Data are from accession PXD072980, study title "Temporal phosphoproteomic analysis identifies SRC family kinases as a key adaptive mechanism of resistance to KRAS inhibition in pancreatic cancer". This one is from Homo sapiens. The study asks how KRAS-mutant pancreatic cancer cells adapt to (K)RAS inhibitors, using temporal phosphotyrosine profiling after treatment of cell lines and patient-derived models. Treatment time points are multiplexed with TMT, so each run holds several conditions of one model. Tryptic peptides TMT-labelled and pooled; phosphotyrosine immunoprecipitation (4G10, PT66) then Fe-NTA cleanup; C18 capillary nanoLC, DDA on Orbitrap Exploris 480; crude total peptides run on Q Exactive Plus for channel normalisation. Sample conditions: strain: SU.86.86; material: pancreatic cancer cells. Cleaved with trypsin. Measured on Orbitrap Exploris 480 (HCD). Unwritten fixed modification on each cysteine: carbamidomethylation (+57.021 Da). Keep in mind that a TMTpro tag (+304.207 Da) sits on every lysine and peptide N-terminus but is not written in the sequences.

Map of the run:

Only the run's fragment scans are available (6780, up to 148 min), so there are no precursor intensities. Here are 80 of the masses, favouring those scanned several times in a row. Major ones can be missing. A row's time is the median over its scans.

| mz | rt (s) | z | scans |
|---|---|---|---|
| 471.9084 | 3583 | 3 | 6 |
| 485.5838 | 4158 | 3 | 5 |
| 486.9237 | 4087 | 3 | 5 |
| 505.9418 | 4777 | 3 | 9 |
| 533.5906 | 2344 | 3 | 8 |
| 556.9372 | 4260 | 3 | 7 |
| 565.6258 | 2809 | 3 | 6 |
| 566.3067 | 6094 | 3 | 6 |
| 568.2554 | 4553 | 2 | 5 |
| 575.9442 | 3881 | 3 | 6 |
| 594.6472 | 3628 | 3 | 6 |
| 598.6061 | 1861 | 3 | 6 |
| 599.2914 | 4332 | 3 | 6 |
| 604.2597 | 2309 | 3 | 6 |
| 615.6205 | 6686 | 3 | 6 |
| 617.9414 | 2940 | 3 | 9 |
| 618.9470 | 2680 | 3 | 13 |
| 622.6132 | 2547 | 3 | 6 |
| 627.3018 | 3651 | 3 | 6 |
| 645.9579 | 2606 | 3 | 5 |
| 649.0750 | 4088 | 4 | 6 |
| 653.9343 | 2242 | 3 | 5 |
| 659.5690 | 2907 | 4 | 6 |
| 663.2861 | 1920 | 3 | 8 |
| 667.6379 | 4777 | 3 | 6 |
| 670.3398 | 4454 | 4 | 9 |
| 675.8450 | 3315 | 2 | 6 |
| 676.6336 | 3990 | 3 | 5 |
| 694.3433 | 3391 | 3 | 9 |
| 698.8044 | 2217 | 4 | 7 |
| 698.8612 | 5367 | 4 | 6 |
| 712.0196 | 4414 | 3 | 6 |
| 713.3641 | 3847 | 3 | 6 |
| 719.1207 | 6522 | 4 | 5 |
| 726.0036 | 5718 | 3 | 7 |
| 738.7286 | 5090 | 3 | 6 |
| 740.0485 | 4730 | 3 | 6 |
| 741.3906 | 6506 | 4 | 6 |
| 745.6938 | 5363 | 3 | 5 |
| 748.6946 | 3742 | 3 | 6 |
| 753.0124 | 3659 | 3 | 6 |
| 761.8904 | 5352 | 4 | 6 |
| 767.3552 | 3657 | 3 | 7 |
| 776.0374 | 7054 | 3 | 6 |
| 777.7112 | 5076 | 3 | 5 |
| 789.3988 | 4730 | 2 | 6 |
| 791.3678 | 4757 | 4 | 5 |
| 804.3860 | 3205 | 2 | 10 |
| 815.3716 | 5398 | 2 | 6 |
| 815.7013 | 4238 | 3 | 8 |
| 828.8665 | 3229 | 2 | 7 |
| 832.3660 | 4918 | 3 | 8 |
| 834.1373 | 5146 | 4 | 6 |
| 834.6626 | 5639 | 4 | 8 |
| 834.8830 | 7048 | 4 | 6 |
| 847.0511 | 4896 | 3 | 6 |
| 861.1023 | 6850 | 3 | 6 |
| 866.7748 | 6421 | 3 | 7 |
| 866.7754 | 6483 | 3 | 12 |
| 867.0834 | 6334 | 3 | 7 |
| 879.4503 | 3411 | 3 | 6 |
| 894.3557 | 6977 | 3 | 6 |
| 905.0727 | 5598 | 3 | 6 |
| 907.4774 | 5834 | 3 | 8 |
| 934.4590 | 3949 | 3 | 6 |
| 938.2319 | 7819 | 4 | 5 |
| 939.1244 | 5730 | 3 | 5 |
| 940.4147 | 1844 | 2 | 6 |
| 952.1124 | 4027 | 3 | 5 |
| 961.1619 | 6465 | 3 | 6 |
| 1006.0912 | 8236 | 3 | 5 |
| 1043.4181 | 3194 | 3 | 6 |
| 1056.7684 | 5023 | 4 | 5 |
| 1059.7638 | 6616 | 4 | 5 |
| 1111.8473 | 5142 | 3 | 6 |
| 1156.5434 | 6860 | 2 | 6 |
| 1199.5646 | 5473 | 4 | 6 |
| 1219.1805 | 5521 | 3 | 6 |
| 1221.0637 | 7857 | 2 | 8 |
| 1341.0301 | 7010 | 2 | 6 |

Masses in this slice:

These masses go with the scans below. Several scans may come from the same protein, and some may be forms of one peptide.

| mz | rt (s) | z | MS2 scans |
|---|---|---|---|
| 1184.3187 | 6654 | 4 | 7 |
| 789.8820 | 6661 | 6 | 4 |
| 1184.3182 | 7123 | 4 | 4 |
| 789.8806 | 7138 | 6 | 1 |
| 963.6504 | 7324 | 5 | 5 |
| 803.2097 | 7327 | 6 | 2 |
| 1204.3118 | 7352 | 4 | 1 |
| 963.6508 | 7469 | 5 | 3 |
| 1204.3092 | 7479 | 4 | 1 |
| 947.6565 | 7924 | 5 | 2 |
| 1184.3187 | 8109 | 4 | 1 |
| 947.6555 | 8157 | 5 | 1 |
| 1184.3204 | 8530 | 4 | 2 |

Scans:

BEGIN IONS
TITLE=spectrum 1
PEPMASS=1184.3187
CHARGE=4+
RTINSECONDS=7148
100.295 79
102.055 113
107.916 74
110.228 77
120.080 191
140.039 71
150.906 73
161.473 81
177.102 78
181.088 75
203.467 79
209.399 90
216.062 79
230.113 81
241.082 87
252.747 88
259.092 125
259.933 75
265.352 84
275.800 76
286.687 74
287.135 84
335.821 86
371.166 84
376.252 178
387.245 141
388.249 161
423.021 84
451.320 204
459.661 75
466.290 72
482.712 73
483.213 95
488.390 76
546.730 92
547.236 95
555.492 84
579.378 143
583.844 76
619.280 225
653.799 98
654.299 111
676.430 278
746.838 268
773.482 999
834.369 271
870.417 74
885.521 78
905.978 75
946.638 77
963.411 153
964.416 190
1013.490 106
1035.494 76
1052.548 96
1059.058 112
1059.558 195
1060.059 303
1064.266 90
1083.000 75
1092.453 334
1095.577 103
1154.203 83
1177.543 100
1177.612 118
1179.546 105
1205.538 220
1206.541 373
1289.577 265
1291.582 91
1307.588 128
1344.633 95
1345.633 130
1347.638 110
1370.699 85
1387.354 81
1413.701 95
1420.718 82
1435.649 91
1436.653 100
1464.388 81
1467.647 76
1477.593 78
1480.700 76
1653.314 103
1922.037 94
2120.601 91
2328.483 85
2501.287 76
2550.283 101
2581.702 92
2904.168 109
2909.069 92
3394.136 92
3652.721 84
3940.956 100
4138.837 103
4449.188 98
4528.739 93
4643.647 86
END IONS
Matches:
#1 AY(+79.97)SQEEITQGFEETGDTLYAPYSTHFQLQNQPPQK	90%
From: Retinoic acid-induced protein 3 (GPRC5A, Q8NFJ5)
Fragment assignments:
imm E	102.055
imm F	120.080
int(TQG)	287.135
int(QNQ)	371.166
b1	376.252
y4++	387.245
y1	451.320
y2	579.378
b2	619.280
y3	676.430
y4	773.482
b4	834.369
b5	963.411
y15++	1059.058
y15++ isotope	1059.558
y15++ 2nd isotope	1060.059
b6	1092.453
a7	1177.543
b7	1205.538
b33-NH3	4138.837

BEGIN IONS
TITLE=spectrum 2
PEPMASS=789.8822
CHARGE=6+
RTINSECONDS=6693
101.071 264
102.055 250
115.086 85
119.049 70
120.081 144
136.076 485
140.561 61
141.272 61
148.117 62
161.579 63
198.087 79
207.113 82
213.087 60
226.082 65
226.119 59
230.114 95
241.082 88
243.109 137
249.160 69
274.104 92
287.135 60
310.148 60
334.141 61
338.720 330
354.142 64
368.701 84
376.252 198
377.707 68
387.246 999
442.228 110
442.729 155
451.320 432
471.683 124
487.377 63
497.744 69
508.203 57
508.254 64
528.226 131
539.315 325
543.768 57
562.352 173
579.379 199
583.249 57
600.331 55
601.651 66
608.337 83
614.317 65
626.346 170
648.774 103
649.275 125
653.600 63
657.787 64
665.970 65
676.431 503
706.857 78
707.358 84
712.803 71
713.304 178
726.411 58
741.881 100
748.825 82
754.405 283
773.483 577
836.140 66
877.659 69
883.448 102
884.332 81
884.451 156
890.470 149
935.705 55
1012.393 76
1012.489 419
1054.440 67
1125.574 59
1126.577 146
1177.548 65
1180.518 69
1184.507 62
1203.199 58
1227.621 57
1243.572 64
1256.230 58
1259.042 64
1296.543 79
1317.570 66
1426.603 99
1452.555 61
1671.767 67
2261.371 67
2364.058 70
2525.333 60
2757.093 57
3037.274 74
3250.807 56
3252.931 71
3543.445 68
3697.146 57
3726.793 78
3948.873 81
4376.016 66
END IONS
Matches:
#1 AYSQEEITQGFEETGDTLYAPY(+79.97)STHFQLQNQPPQK	25%
#2 AYSQEEITQGFEETGDTLY(+79.97)APYSTHFQLQNQPPQK	25%
#3 AYSQEEITQGFEETGDTLYAPYST(+79.97)HFQLQNQPPQK	10%
#4 AYSQEEIT(+79.97)QGFEETGDTLYAPYSTHFQLQNQPPQK	10%
From: Retinoic acid-induced protein 3 (GPRC5A, Q8NFJ5), if the peptide is right
Fragment assignments (best match):
imm Q	101.071
imm E	102.055
imm F	120.081
imm Y	136.076
int(QP)	226.119
int(TQ)	230.114
int(QN)	243.109
int(TGD)	274.104
int(TQG)	287.135
int(GFE)	334.141
y3++	338.720
b1	376.252
y4++	387.246
y1	451.320
int(YSQE)	508.203
b2	539.315
y2-NH3	562.352
y2	579.379
b3-H2O	608.337
b3	626.346
y3	676.431
a4	726.411
b4	754.405
y4	773.483
b5	883.448
b6	1012.489
b7	1125.574

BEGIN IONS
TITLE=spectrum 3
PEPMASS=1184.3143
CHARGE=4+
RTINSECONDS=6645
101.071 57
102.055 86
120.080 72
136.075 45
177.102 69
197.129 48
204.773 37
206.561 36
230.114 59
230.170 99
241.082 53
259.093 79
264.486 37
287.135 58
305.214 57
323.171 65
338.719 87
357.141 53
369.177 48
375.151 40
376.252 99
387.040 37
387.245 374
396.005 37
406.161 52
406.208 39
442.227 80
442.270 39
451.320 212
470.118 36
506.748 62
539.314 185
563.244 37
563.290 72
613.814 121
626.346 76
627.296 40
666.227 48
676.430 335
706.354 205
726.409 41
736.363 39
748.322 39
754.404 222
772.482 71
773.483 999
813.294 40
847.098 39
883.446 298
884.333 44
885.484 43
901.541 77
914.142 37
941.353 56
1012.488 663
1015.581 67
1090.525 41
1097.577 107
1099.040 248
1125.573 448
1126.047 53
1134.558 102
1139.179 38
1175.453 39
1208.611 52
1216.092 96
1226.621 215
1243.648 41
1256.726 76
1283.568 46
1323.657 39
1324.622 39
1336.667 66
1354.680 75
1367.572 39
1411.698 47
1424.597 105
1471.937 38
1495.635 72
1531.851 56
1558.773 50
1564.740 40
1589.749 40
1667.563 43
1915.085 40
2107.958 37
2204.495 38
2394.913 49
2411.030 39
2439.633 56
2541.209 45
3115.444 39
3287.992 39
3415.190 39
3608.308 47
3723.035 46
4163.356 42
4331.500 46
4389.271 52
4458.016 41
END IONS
The same precursor as scan 1, but 8 min earlier. A modification may sit on another residue here, which would move the fragments between the two sites. Shared peaks include that scan's b1, y1, y3, y4 and y4++.
Matches:
#1 AYSQEEITQGFEETGDTLYAPY(+79.97)STHFQLQNQPPQK	98%
From: Retinoic acid-induced protein 3 (GPRC5A, Q8NFJ5)
Fragment assignments:
imm Q	101.071
imm E	102.055
imm F	120.080
imm Y	136.075
int(TQ)	230.114
int(EE-H2O)	241.082
int(EE)	259.093
int(TQG)	287.135
whole tag	305.214
int(QPP)	323.171
y3++	338.719
int(TGDT)	375.151
b1	376.252
y4++	387.245
int(FEE)	406.161
y1	451.320
b2	539.314
b3	626.346
int(PY(+79.97)STH)	666.227
y3	676.430
a4	726.409
b4	754.404
y4	773.483
int(PY(+79.97)STHF)	813.294
b5	883.446
y12++	885.484
y5	901.541
b6	1012.488
y6	1015.581
y15-NH3++	1090.525
a7	1097.577
y15++	1099.040
b7	1125.573
y16-NH3++	1126.047
y16++	1134.558
b8-H2O	1208.611
y17++	1216.092
b8	1226.621
y8	1256.726
b9-H2O	1336.667
b9	1354.680
b10	1411.698
y10	1531.851
b11	1558.773

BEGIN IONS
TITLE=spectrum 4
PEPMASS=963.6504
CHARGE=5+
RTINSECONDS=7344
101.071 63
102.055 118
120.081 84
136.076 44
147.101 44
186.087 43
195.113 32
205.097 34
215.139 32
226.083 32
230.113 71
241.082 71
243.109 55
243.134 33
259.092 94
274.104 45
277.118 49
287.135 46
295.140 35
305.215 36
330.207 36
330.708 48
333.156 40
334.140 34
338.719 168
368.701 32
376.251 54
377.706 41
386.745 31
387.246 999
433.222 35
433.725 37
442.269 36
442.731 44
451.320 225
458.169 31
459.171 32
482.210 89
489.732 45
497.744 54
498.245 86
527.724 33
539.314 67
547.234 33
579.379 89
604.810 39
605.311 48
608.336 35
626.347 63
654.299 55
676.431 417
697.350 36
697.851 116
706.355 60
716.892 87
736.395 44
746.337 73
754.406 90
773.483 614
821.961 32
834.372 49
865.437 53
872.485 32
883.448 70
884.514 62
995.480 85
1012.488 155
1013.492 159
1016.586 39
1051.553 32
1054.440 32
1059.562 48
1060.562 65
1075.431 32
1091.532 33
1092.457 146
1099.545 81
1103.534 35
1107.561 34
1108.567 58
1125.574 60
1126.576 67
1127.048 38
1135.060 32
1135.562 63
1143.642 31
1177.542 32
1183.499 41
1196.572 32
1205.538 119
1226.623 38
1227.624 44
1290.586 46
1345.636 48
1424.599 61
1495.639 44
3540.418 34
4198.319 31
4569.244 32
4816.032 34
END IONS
Matches:
#1 AYS(+79.97)QEEITQGFEETGDTLYAPY(+79.97)STHFQLQNQPPQK	20%
#2 AYS(+79.97)QEEITQGFEETGDTLY(+79.97)APYSTHFQLQNQPPQK	15%
#3 AYSQEEITQGFEETGDTLY(+79.97)APY(+79.97)STHFQLQNQPPQK	15%
From: Retinoic acid-induced protein 3 (GPRC5A, Q8NFJ5), if the peptide is right
Fragment assignments (best match):
imm Q	101.071
imm E	102.055
imm F	120.081
imm Y	136.076
int(QG)	186.087
int(PP)	195.113
int(GF)	205.097
int(IT)	215.139
int(TQ)	230.113
int(EE-H2O)	241.082
int(QN)	243.109
int(EI)	243.134
int(EE)	259.092
int(TGD)	274.104
int(FE)	277.118
int(TQG)	287.135
whole tag	305.215
y3-NH3++	330.207
int(QGF)	333.156
int(GFE)	334.140
y3++	338.719
b1	376.251
y4++	387.246
y1	451.320
b2	539.314
y2	579.379
b3-H3PO4	608.336
y3	676.431
b4-H3PO4	736.395
y4	773.483
b4	834.372
b5-H3PO4	865.437
y5-NH3	884.514
b6-NH3	1075.431
b6	1092.457
b7-H3PO4	1107.561
y7	1143.642
a7	1177.542
b7	1205.538

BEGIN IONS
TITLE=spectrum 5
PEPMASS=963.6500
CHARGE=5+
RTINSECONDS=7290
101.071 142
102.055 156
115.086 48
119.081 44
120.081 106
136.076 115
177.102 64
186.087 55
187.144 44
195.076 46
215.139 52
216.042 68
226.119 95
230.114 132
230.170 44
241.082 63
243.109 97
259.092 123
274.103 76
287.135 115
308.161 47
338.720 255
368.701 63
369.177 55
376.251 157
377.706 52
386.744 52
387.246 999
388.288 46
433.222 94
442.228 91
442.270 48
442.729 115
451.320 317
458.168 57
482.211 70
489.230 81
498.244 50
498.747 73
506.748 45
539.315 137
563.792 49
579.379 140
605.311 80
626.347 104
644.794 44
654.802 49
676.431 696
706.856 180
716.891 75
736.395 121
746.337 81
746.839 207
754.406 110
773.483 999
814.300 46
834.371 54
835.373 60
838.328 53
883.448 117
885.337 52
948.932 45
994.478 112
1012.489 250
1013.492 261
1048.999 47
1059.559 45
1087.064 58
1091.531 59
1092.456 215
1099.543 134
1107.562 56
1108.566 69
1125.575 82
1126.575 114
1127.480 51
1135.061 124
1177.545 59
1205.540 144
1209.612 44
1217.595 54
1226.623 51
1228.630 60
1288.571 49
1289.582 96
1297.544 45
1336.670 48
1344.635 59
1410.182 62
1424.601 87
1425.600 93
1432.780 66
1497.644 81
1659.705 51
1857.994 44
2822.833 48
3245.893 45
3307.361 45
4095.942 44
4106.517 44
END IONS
Matches:
#1 AYSQEEITQGFEETGDTLY(+79.97)APY(+79.97)STHFQLQNQPPQK	25%
#2 AYSQEEITQGFEETGDTLYAPY(+79.97)ST(+79.97)HFQLQNQPPQK	10%
#3 AYSQEEITQGFEET(+79.97)GDTLYAPY(+79.97)STHFQLQNQPPQK	5%
#4 AYSQEEITQGFEETGDT(+79.97)LYAPY(+79.97)STHFQLQNQPPQK	5%
From: Retinoic acid-induced protein 3 (GPRC5A, Q8NFJ5), if the peptide is right
Fragment assignments (best match):
imm Q	101.071
imm E	102.055
imm F	120.081
imm Y	136.076
int(QG)	186.087
int(IT-CO)	187.144
int(IT)	215.139
imm Y(ph)	216.042
int(QP)	226.119
int(TQ)	230.114
int(EE-H2O)	241.082
int(QN)	243.109
int(EE)	259.092
int(TGD)	274.103
int(TQG)	287.135
y3++	338.720
b1	376.251
y4++	387.246
y1	451.320
int(TLY(+79.97))	458.168
b2	539.315
y2	579.379
b3	626.347
y3	676.431
b4-H2O	736.395
b4	754.406
y4	773.483
b5	883.448
b6-H2O	994.478
b6	1012.489
b6 isotope	1013.492
b7-H2O	1107.562
b7-H2O isotope	1108.566
b7	1125.575
b7 isotope	1126.575
b8	1226.623
b9-H2O	1336.670

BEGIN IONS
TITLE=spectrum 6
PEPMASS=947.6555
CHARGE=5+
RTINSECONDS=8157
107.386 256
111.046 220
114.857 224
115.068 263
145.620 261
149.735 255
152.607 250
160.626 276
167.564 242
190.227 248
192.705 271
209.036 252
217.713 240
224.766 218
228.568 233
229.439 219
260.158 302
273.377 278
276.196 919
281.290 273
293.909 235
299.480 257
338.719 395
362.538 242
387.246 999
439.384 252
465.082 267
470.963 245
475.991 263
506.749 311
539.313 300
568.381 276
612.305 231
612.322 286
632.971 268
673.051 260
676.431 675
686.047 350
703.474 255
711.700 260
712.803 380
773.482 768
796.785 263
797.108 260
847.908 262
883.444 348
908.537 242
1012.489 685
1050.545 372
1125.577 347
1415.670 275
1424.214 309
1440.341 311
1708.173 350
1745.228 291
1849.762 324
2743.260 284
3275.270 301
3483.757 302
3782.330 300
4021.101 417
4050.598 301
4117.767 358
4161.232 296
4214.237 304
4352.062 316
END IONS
Matches:
#1 AYSQEEITQGFEETGDTLYAPY(+79.97)STHFQLQNQPPQK	30%
#2 AYSQEEITQGFEETGDTLY(+79.97)APYSTHFQLQNQPPQK	25%
From: Retinoic acid-induced protein 3 (GPRC5A, Q8NFJ5), if the peptide is right
Fragment assignments (best match):
y3++	338.719
y4++	387.246
b2	539.313
y3	676.431
y4	773.482
b5	883.444
b6	1012.489
b7	1125.577

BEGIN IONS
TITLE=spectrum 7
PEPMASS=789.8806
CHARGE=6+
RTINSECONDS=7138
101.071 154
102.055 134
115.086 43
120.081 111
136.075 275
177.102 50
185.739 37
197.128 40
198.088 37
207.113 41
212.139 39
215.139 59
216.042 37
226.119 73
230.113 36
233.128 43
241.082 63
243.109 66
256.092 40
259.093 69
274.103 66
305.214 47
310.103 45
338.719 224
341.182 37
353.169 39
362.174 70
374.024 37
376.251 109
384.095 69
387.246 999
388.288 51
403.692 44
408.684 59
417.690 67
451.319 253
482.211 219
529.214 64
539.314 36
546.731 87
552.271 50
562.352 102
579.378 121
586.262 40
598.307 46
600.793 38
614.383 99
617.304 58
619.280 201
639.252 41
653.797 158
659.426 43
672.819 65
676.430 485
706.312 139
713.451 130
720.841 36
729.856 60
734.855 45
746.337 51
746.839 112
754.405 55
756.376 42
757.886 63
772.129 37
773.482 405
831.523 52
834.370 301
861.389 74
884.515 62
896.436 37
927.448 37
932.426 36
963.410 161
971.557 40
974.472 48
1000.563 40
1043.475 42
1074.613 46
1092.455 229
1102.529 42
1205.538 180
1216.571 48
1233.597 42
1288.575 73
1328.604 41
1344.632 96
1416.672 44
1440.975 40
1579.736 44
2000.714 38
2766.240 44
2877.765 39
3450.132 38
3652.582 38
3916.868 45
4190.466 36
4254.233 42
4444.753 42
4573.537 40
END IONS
The same neutral mass as scan 1, in a different charge state and at about the same time. The peaks in common include that scan's b5, b6, b7, y1, y2, y3, y4 and y4++.
Matches:
#1 AY(+79.97)SQEEITQGFEETGDTLYAPYSTHFQLQNQPPQK	90%
From: Retinoic acid-induced protein 3 (GPRC5A, Q8NFJ5)
Fragment assignments:
imm Q	101.071
imm E	102.055
imm F	120.081
imm Y	136.075
int(IT-H2O)	197.128
int(IT)	215.139
imm Y(ph)	216.042
int(QP)	226.119
int(TQ)	230.113
int(EE-H2O)	241.082
int(QN)	243.109
int(TGD-H2O)	256.092
int(EE)	259.093
int(TGD)	274.103
whole tag	305.214
y3++	338.719
b1	376.251
y4++	387.246
y1	451.319
y2-NH3	562.352
y2	579.378
int(PYSTH)	586.262
b2	619.280
y3	676.430
b3	706.312
y4	773.482
b4	834.370
y5-NH3	884.515
b5	963.410
b6	1092.455
b7	1205.538
b8-H2O	1288.575

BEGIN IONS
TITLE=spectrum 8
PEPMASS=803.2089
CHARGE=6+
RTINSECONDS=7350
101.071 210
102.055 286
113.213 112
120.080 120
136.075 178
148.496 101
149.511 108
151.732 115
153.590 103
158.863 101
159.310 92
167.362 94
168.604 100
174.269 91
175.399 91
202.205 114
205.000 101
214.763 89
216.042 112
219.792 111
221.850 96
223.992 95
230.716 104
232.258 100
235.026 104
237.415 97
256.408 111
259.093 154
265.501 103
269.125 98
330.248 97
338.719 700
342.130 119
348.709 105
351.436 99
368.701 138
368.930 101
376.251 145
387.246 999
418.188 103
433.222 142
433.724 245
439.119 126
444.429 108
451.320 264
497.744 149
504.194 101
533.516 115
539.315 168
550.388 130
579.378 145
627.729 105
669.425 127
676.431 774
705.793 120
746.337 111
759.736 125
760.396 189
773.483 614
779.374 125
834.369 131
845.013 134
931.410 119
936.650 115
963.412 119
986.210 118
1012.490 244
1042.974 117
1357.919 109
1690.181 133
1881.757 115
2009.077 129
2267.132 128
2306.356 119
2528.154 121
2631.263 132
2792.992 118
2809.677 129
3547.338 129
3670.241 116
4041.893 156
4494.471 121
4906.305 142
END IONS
Matches:
#1 AYS(+79.97)QEEITQGFEETGDTLYAPY(+79.97)STHFQLQNQPPQK	25%
#2 AYS(+79.97)QEEITQGFEETGDTLY(+79.97)APYSTHFQLQNQPPQK	25%
From: Retinoic acid-induced protein 3 (GPRC5A, Q8NFJ5), if the peptide is right
Fragment assignments (best match):
imm Q	101.071
imm E	102.055
imm F	120.080
imm Y	136.075
imm Y(ph)	216.042
y3++	338.719
b1	376.251
y4++	387.246
y1	451.320
b2	539.315
y2	579.378
y3	676.431
y4	773.483
b4	834.369
b5	963.412

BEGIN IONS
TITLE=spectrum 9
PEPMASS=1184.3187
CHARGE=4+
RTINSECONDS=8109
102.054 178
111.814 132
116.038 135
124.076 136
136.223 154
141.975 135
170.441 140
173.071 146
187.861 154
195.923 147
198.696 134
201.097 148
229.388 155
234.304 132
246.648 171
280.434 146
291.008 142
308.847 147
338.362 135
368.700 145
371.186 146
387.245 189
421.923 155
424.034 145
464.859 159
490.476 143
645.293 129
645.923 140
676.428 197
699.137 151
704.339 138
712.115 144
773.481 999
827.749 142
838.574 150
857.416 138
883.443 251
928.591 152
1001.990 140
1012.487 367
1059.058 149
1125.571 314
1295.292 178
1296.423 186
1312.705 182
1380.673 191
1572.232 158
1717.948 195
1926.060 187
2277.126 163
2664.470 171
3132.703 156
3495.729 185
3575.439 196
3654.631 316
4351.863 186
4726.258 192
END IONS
Matches:
#1 AYSQEEITQGFEETGDTLY(+79.97)APYSTHFQLQNQPPQK	40%
#2 AYSQEEITQGFEETGDTLYAPY(+79.97)STHFQLQNQPPQK	5%
From: Retinoic acid-induced protein 3 (GPRC5A, Q8NFJ5), if the peptide is right
Fragment assignments (best match):
imm E	102.054
y4++	387.245
y3	676.428
y4	773.481
b5	883.443
b6	1012.487
y15++	1059.058
b7	1125.571
y20++	1380.673

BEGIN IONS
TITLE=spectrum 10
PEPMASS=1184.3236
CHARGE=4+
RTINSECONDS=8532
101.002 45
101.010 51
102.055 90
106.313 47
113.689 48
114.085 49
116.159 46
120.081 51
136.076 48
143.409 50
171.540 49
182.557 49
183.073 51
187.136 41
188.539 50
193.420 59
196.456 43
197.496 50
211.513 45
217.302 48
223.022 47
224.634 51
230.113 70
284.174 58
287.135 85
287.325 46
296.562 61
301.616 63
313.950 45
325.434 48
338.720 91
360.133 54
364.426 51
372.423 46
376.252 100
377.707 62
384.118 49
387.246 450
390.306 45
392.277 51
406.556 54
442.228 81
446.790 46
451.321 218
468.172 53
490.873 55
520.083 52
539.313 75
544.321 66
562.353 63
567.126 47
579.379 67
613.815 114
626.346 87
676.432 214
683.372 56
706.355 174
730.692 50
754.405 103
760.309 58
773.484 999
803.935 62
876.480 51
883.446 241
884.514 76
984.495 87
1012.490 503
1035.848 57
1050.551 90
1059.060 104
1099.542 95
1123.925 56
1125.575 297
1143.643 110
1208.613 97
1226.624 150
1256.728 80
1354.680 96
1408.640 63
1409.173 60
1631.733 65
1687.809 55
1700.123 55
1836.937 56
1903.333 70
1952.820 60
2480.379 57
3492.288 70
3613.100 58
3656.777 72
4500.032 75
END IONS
The same precursor as scan 1, but 23 min later. A modification may sit on another residue here, which would move the fragments between the two sites. Shared peaks include that scan's b1, y1, y2, y3, y4, y4++ and y15++.
Matches:
#1 AYSQEEITQGFEETGDTLY(+79.97)APYSTHFQLQNQPPQK	70%
#2 AYSQEEITQGFEETGDTLYAPY(+79.97)STHFQLQNQPPQK	10%
#3 AYSQEEITQGFEETGDT(+79.97)LYAPYSTHFQLQNQPPQK	5%
#4 AYSQEEITQGFEETGDTLYAPYST(+79.97)HFQLQNQPPQK	5%
From: Retinoic acid-induced protein 3 (GPRC5A, Q8NFJ5)
Fragment assignments (best match):
imm E	102.055
imm F	120.081
imm Y	136.076
int(TQ)	230.113
int(TQG)	287.135
y3++	338.720
b1	376.252
y4++	387.246
y1	451.321
b2	539.313
y2-NH3	562.353
y2	579.379
b3	626.346
y3	676.432
b4	754.405
y4	773.484
y12-H2O++	876.480
b5	883.446
y5-NH3	884.514
a6	984.495
b6	1012.490
y15-NH3++	1050.551
y15++	1059.060
b7	1125.575
y7	1143.643
b8-H2O	1208.613
b8	1226.624
y8	1256.728
b9	1354.680
y21++	1409.173
b12	1687.809

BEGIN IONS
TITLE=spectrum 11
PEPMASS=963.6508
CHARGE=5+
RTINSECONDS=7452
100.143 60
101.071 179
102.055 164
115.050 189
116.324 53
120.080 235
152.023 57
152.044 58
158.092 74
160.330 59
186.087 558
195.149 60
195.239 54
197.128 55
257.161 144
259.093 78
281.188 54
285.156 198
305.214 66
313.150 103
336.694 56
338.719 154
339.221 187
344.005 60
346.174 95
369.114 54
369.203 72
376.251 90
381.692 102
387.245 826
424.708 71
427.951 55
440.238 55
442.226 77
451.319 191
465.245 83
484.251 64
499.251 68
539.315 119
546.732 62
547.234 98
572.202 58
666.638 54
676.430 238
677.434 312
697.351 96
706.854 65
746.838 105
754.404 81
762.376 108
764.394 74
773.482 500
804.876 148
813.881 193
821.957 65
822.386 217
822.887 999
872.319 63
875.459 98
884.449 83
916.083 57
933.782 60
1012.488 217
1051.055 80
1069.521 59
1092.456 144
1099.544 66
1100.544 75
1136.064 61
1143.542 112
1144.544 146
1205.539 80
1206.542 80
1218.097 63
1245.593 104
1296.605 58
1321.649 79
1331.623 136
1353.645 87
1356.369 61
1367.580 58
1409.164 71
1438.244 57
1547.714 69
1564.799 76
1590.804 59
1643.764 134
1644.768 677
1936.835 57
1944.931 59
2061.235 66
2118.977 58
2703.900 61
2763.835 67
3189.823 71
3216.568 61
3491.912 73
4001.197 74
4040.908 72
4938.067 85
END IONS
Matches:
#1 AYSQEEIT(+79.97)QGFEETGDTLYAPY(+79.97)STHFQLQNQPPQK	15%
#2 AYSQEEIT(+79.97)QGFEETGDTLY(+79.97)APYSTHFQLQNQPPQK	15%
From: Retinoic acid-induced protein 3 (GPRC5A, Q8NFJ5), if the peptide is right
Fragment assignments (best match):
imm Q	101.071
imm E	102.055
imm F	120.080
whole tag	305.214
y3++	338.719
b1	376.251
y4++	387.245
y1	451.319
int(QLQN)	484.251
b2	539.315
y3	676.430
b4	754.404
y4	773.482
b6	1012.488

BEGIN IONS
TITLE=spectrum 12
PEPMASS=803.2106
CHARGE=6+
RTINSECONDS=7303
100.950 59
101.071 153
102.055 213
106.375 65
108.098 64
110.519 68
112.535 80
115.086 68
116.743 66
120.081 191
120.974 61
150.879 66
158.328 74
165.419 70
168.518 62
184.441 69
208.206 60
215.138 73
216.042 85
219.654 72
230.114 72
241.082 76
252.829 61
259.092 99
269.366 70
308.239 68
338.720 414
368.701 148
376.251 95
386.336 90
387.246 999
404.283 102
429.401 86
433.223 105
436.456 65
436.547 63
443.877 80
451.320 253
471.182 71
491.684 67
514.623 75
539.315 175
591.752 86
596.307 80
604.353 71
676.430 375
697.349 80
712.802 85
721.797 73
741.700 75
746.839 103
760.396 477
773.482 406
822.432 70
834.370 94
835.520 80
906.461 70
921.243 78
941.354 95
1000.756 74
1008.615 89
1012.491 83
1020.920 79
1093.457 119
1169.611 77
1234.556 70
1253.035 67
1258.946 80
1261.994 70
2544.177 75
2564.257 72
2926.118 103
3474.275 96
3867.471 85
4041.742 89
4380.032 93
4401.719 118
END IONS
Matches:
#1 AYS(+79.97)QEEITQGFEETGDTLYAPY(+79.97)STHFQLQNQPPQK	25%
#2 AYS(+79.97)QEEITQGFEETGDTLY(+79.97)APYSTHFQLQNQPPQK	25%
From: Retinoic acid-induced protein 3 (GPRC5A, Q8NFJ5), if the peptide is right
Fragment assignments (best match):
imm Q	101.071
imm E	102.055
imm F	120.081
imm Y(ph)	216.042
y3++	338.720
b1	376.251
y4++	387.246
y1	451.320
b2	539.315
y3	676.430
y4	773.482
b4	834.370
b31	4041.742

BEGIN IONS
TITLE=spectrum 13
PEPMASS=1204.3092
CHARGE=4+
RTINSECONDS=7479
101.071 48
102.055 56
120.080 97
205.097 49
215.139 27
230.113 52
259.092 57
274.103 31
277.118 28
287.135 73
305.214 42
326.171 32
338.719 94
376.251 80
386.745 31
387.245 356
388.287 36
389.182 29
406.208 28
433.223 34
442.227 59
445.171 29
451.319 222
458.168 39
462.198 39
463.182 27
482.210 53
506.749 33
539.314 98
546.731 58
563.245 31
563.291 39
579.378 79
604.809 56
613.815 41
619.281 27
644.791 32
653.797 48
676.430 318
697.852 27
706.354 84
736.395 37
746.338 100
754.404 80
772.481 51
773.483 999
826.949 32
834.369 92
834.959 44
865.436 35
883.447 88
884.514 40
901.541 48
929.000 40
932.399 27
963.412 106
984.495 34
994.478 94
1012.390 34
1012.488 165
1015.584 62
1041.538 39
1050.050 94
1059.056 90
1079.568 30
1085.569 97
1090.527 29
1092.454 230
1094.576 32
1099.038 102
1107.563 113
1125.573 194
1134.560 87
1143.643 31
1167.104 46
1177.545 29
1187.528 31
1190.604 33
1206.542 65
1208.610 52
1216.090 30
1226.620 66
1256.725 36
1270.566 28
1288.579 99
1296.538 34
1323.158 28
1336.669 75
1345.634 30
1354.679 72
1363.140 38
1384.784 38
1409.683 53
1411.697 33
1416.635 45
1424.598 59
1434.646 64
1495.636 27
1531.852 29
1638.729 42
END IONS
Matches:
#1 AYSQEEITQGFEETGDTLY(+79.97)APY(+79.97)STHFQLQNQPPQK	25%
#2 AYS(+79.97)QEEITQGFEETGDTLYAPY(+79.97)STHFQLQNQPPQK	10%
#3 AYSQEEITQGFEET(+79.97)GDTLYAPY(+79.97)STHFQLQNQPPQK	5%
#4 AYS(+79.97)QEEITQGFEETGDTLY(+79.97)APYSTHFQLQNQPPQK	5%
From: Retinoic acid-induced protein 3 (GPRC5A, Q8NFJ5), if the peptide is right
Fragment assignments (best match):
imm Q	101.071
imm E	102.055
imm F	120.080
int(GF)	205.097
int(IT)	215.139
int(TQ)	230.113
int(EE)	259.092
int(TGD)	274.103
int(FE)	277.118
int(TQG)	287.135
whole tag	305.214
y3++	338.719
b1	376.251
y4++	387.245
y1	451.319
int(TLY(+79.97))	458.168
int(QGFE)	462.198
int(GFEE)	463.182
b2	539.314
y2	579.378
y3	676.430
b4-H2O	736.395
b4	754.404
y4	773.483
y11++	834.959
b5-H2O	865.436
b5	883.447
y5-NH3	884.514
y5	901.541
y13++	929.000
a6	984.495
b6-H2O	994.478
b6	1012.488
y6	1015.584
y15-NH3++	1090.527
y15++	1099.038
b7-H2O	1107.563
b7	1125.573
y16++	1134.560
y7	1143.643
b8-H2O	1208.610
b8	1226.620
y8	1256.725
b9-H2O	1336.669
b9	1354.679
y19++	1363.140
y9	1384.784
b10	1411.697
y10	1531.852

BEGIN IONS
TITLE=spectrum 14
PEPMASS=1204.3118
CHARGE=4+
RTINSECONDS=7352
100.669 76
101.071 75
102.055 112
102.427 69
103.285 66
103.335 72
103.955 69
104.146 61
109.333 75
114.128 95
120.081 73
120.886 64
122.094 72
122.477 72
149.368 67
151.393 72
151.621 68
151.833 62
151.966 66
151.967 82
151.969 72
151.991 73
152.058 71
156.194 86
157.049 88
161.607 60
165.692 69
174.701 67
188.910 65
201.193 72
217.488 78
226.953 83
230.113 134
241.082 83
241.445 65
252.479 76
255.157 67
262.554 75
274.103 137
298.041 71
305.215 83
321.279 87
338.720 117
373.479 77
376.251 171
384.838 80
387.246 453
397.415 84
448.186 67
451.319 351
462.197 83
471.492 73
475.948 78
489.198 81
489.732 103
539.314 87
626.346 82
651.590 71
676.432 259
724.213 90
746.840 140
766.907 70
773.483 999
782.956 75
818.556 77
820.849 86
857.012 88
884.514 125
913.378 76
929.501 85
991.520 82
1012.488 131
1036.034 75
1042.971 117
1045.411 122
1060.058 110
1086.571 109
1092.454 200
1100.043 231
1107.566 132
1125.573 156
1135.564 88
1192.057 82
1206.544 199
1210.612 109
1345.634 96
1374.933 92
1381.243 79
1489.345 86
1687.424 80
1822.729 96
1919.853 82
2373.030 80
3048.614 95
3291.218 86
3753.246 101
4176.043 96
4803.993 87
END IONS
Matches: unassigned

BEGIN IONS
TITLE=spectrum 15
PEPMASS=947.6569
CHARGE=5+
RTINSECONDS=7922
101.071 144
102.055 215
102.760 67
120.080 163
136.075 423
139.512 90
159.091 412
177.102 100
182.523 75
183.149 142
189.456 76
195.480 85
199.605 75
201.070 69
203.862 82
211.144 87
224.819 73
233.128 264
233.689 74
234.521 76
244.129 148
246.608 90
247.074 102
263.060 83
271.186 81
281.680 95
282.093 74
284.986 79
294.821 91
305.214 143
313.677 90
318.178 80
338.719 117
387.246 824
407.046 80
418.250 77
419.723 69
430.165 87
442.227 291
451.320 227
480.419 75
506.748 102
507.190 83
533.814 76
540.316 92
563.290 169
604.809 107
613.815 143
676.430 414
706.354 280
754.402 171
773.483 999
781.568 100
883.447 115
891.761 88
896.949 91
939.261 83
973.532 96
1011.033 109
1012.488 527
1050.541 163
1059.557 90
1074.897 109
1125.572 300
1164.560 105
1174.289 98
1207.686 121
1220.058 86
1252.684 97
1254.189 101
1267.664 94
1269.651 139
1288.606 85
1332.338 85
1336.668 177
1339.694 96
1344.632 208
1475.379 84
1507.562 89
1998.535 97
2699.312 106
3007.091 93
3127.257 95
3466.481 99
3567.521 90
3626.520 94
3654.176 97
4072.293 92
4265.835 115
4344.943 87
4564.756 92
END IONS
Matches:
#1 AYSQEEITQGFEETGDTLYAPY(+79.97)STHFQLQNQPPQK	30%
#2 AYSQEEITQGFEETGDTLY(+79.97)APYSTHFQLQNQPPQK	25%
From: Retinoic acid-induced protein 3 (GPRC5A, Q8NFJ5), if the peptide is right
Fragment assignments (best match):
imm Q	101.071
imm E	102.055
imm F	120.080
imm Y	136.075
y2-NH3++	281.680
whole tag	305.214
y3++	338.719
y4++	387.246
y1	451.320
y3	676.430
b4	754.402
y4	773.483
b5	883.447
b6	1012.488
b7	1125.572
b9-H2O	1336.668

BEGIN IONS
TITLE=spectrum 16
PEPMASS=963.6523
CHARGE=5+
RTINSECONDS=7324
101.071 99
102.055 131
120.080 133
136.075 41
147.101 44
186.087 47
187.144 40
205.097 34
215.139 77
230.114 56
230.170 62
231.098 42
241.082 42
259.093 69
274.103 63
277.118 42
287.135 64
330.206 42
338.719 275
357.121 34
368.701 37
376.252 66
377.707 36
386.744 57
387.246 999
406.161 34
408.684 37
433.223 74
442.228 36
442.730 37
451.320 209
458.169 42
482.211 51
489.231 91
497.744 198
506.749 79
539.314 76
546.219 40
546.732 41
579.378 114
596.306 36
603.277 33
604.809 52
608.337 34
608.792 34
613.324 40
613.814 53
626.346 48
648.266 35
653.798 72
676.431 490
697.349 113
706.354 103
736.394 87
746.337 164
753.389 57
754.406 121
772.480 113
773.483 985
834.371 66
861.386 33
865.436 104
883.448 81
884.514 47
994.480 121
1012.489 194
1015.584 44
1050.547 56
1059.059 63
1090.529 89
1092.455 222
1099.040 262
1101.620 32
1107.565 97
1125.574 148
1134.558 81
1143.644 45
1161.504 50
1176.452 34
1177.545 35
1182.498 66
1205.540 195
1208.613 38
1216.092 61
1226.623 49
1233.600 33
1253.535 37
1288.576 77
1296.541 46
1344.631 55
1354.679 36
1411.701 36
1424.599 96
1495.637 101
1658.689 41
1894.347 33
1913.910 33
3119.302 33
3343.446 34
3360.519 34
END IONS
Relative to scan 1, the neutral mass is about 79.98 Da heavier. The peaks in common include that scan's b4, b6, b7, y1, y2, y3, y4 and y4++. Shifted by that mass, divided by the ion's charge: that scan's y15++ to 1099.040.
Matches:
#1 AYS(+79.97)QEEITQGFEETGDTLYAPY(+79.97)STHFQLQNQPPQK	85%
From: Retinoic acid-induced protein 3 (GPRC5A, Q8NFJ5)
Fragment assignments:
imm Q	101.071
imm E	102.055
imm F	120.080
imm Y	136.075
int(QG)	186.087
int(IT-CO)	187.144
int(GF)	205.097
int(IT)	215.139
int(TQ)	230.114
int(ET)	231.098
int(EE-H2O)	241.082
int(EE)	259.093
int(TGD)	274.103
int(FE)	277.118
int(TQG)	287.135
y3-NH3++	330.206
y3++	338.719
b1	376.252
y4++	387.246
int(FEE)	406.161
y1	451.320
b2	539.314
y2	579.378
b3-H3PO4	608.337
y3	676.431
b4-H3PO4	736.394
y4	773.483
b4	834.371
b5-H3PO4	865.436
y5-NH3	884.514
b6-H3PO4	994.480
y6	1015.584
y15-NH3++	1090.529
b6	1092.455
y15++	1099.040
b7-H3PO4	1107.565
y16++	1134.558
y7	1143.644
a7	1177.545
b7	1205.540
b8-H3PO4	1208.613
y17++	1216.092
b8-H2O	1288.576

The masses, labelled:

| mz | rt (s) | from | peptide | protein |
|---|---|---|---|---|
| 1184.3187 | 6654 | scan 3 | AYSQEEITQGFEETGDTLYAPY(+79.97)STHFQLQNQPPQK | GPRC5A |
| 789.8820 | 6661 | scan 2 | AYSQEEITQGFEETGDTLYAPY(+79.97)STHFQLQNQPPQK (only a guess) | GPRC5A, if the peptide is right |
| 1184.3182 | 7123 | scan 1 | AY(+79.97)SQEEITQGFEETGDTLYAPYSTHFQLQNQPPQK | GPRC5A |
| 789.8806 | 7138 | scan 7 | AY(+79.97)SQEEITQGFEETGDTLYAPYSTHFQLQNQPPQK | GPRC5A |
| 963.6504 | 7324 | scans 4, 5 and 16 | AYS(+79.97)QEEITQGFEETGDTLYAPY(+79.97)STHFQLQNQPPQK | GPRC5A |
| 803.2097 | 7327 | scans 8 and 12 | AYS(+79.97)QEEITQGFEETGDTLYAPY(+79.97)STHFQLQNQPPQK (only a guess) | GPRC5A, if the peptide is right |
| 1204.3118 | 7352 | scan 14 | unassigned | - |
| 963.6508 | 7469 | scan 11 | AYSQEEIT(+79.97)QGFEETGDTLYAPY(+79.97)STHFQLQNQPPQK (only a guess) | GPRC5A, if the peptide is right |
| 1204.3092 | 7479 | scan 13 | AYSQEEITQGFEETGDTLY(+79.97)APY(+79.97)STHFQLQNQPPQK (only a guess) | GPRC5A, if the peptide is right |
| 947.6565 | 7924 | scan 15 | AYSQEEITQGFEETGDTLYAPY(+79.97)STHFQLQNQPPQK (only a guess) | GPRC5A, if the peptide is right |
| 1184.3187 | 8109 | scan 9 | AYSQEEITQGFEETGDTLY(+79.97)APYSTHFQLQNQPPQK (only a guess) | GPRC5A, if the peptide is right |
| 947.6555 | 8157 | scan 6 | AYSQEEITQGFEETGDTLYAPY(+79.97)STHFQLQNQPPQK (only a guess) | GPRC5A, if the peptide is right |
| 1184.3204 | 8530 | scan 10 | AYSQEEITQGFEETGDTLY(+79.97)APYSTHFQLQNQPPQK (site uncertain) | GPRC5A |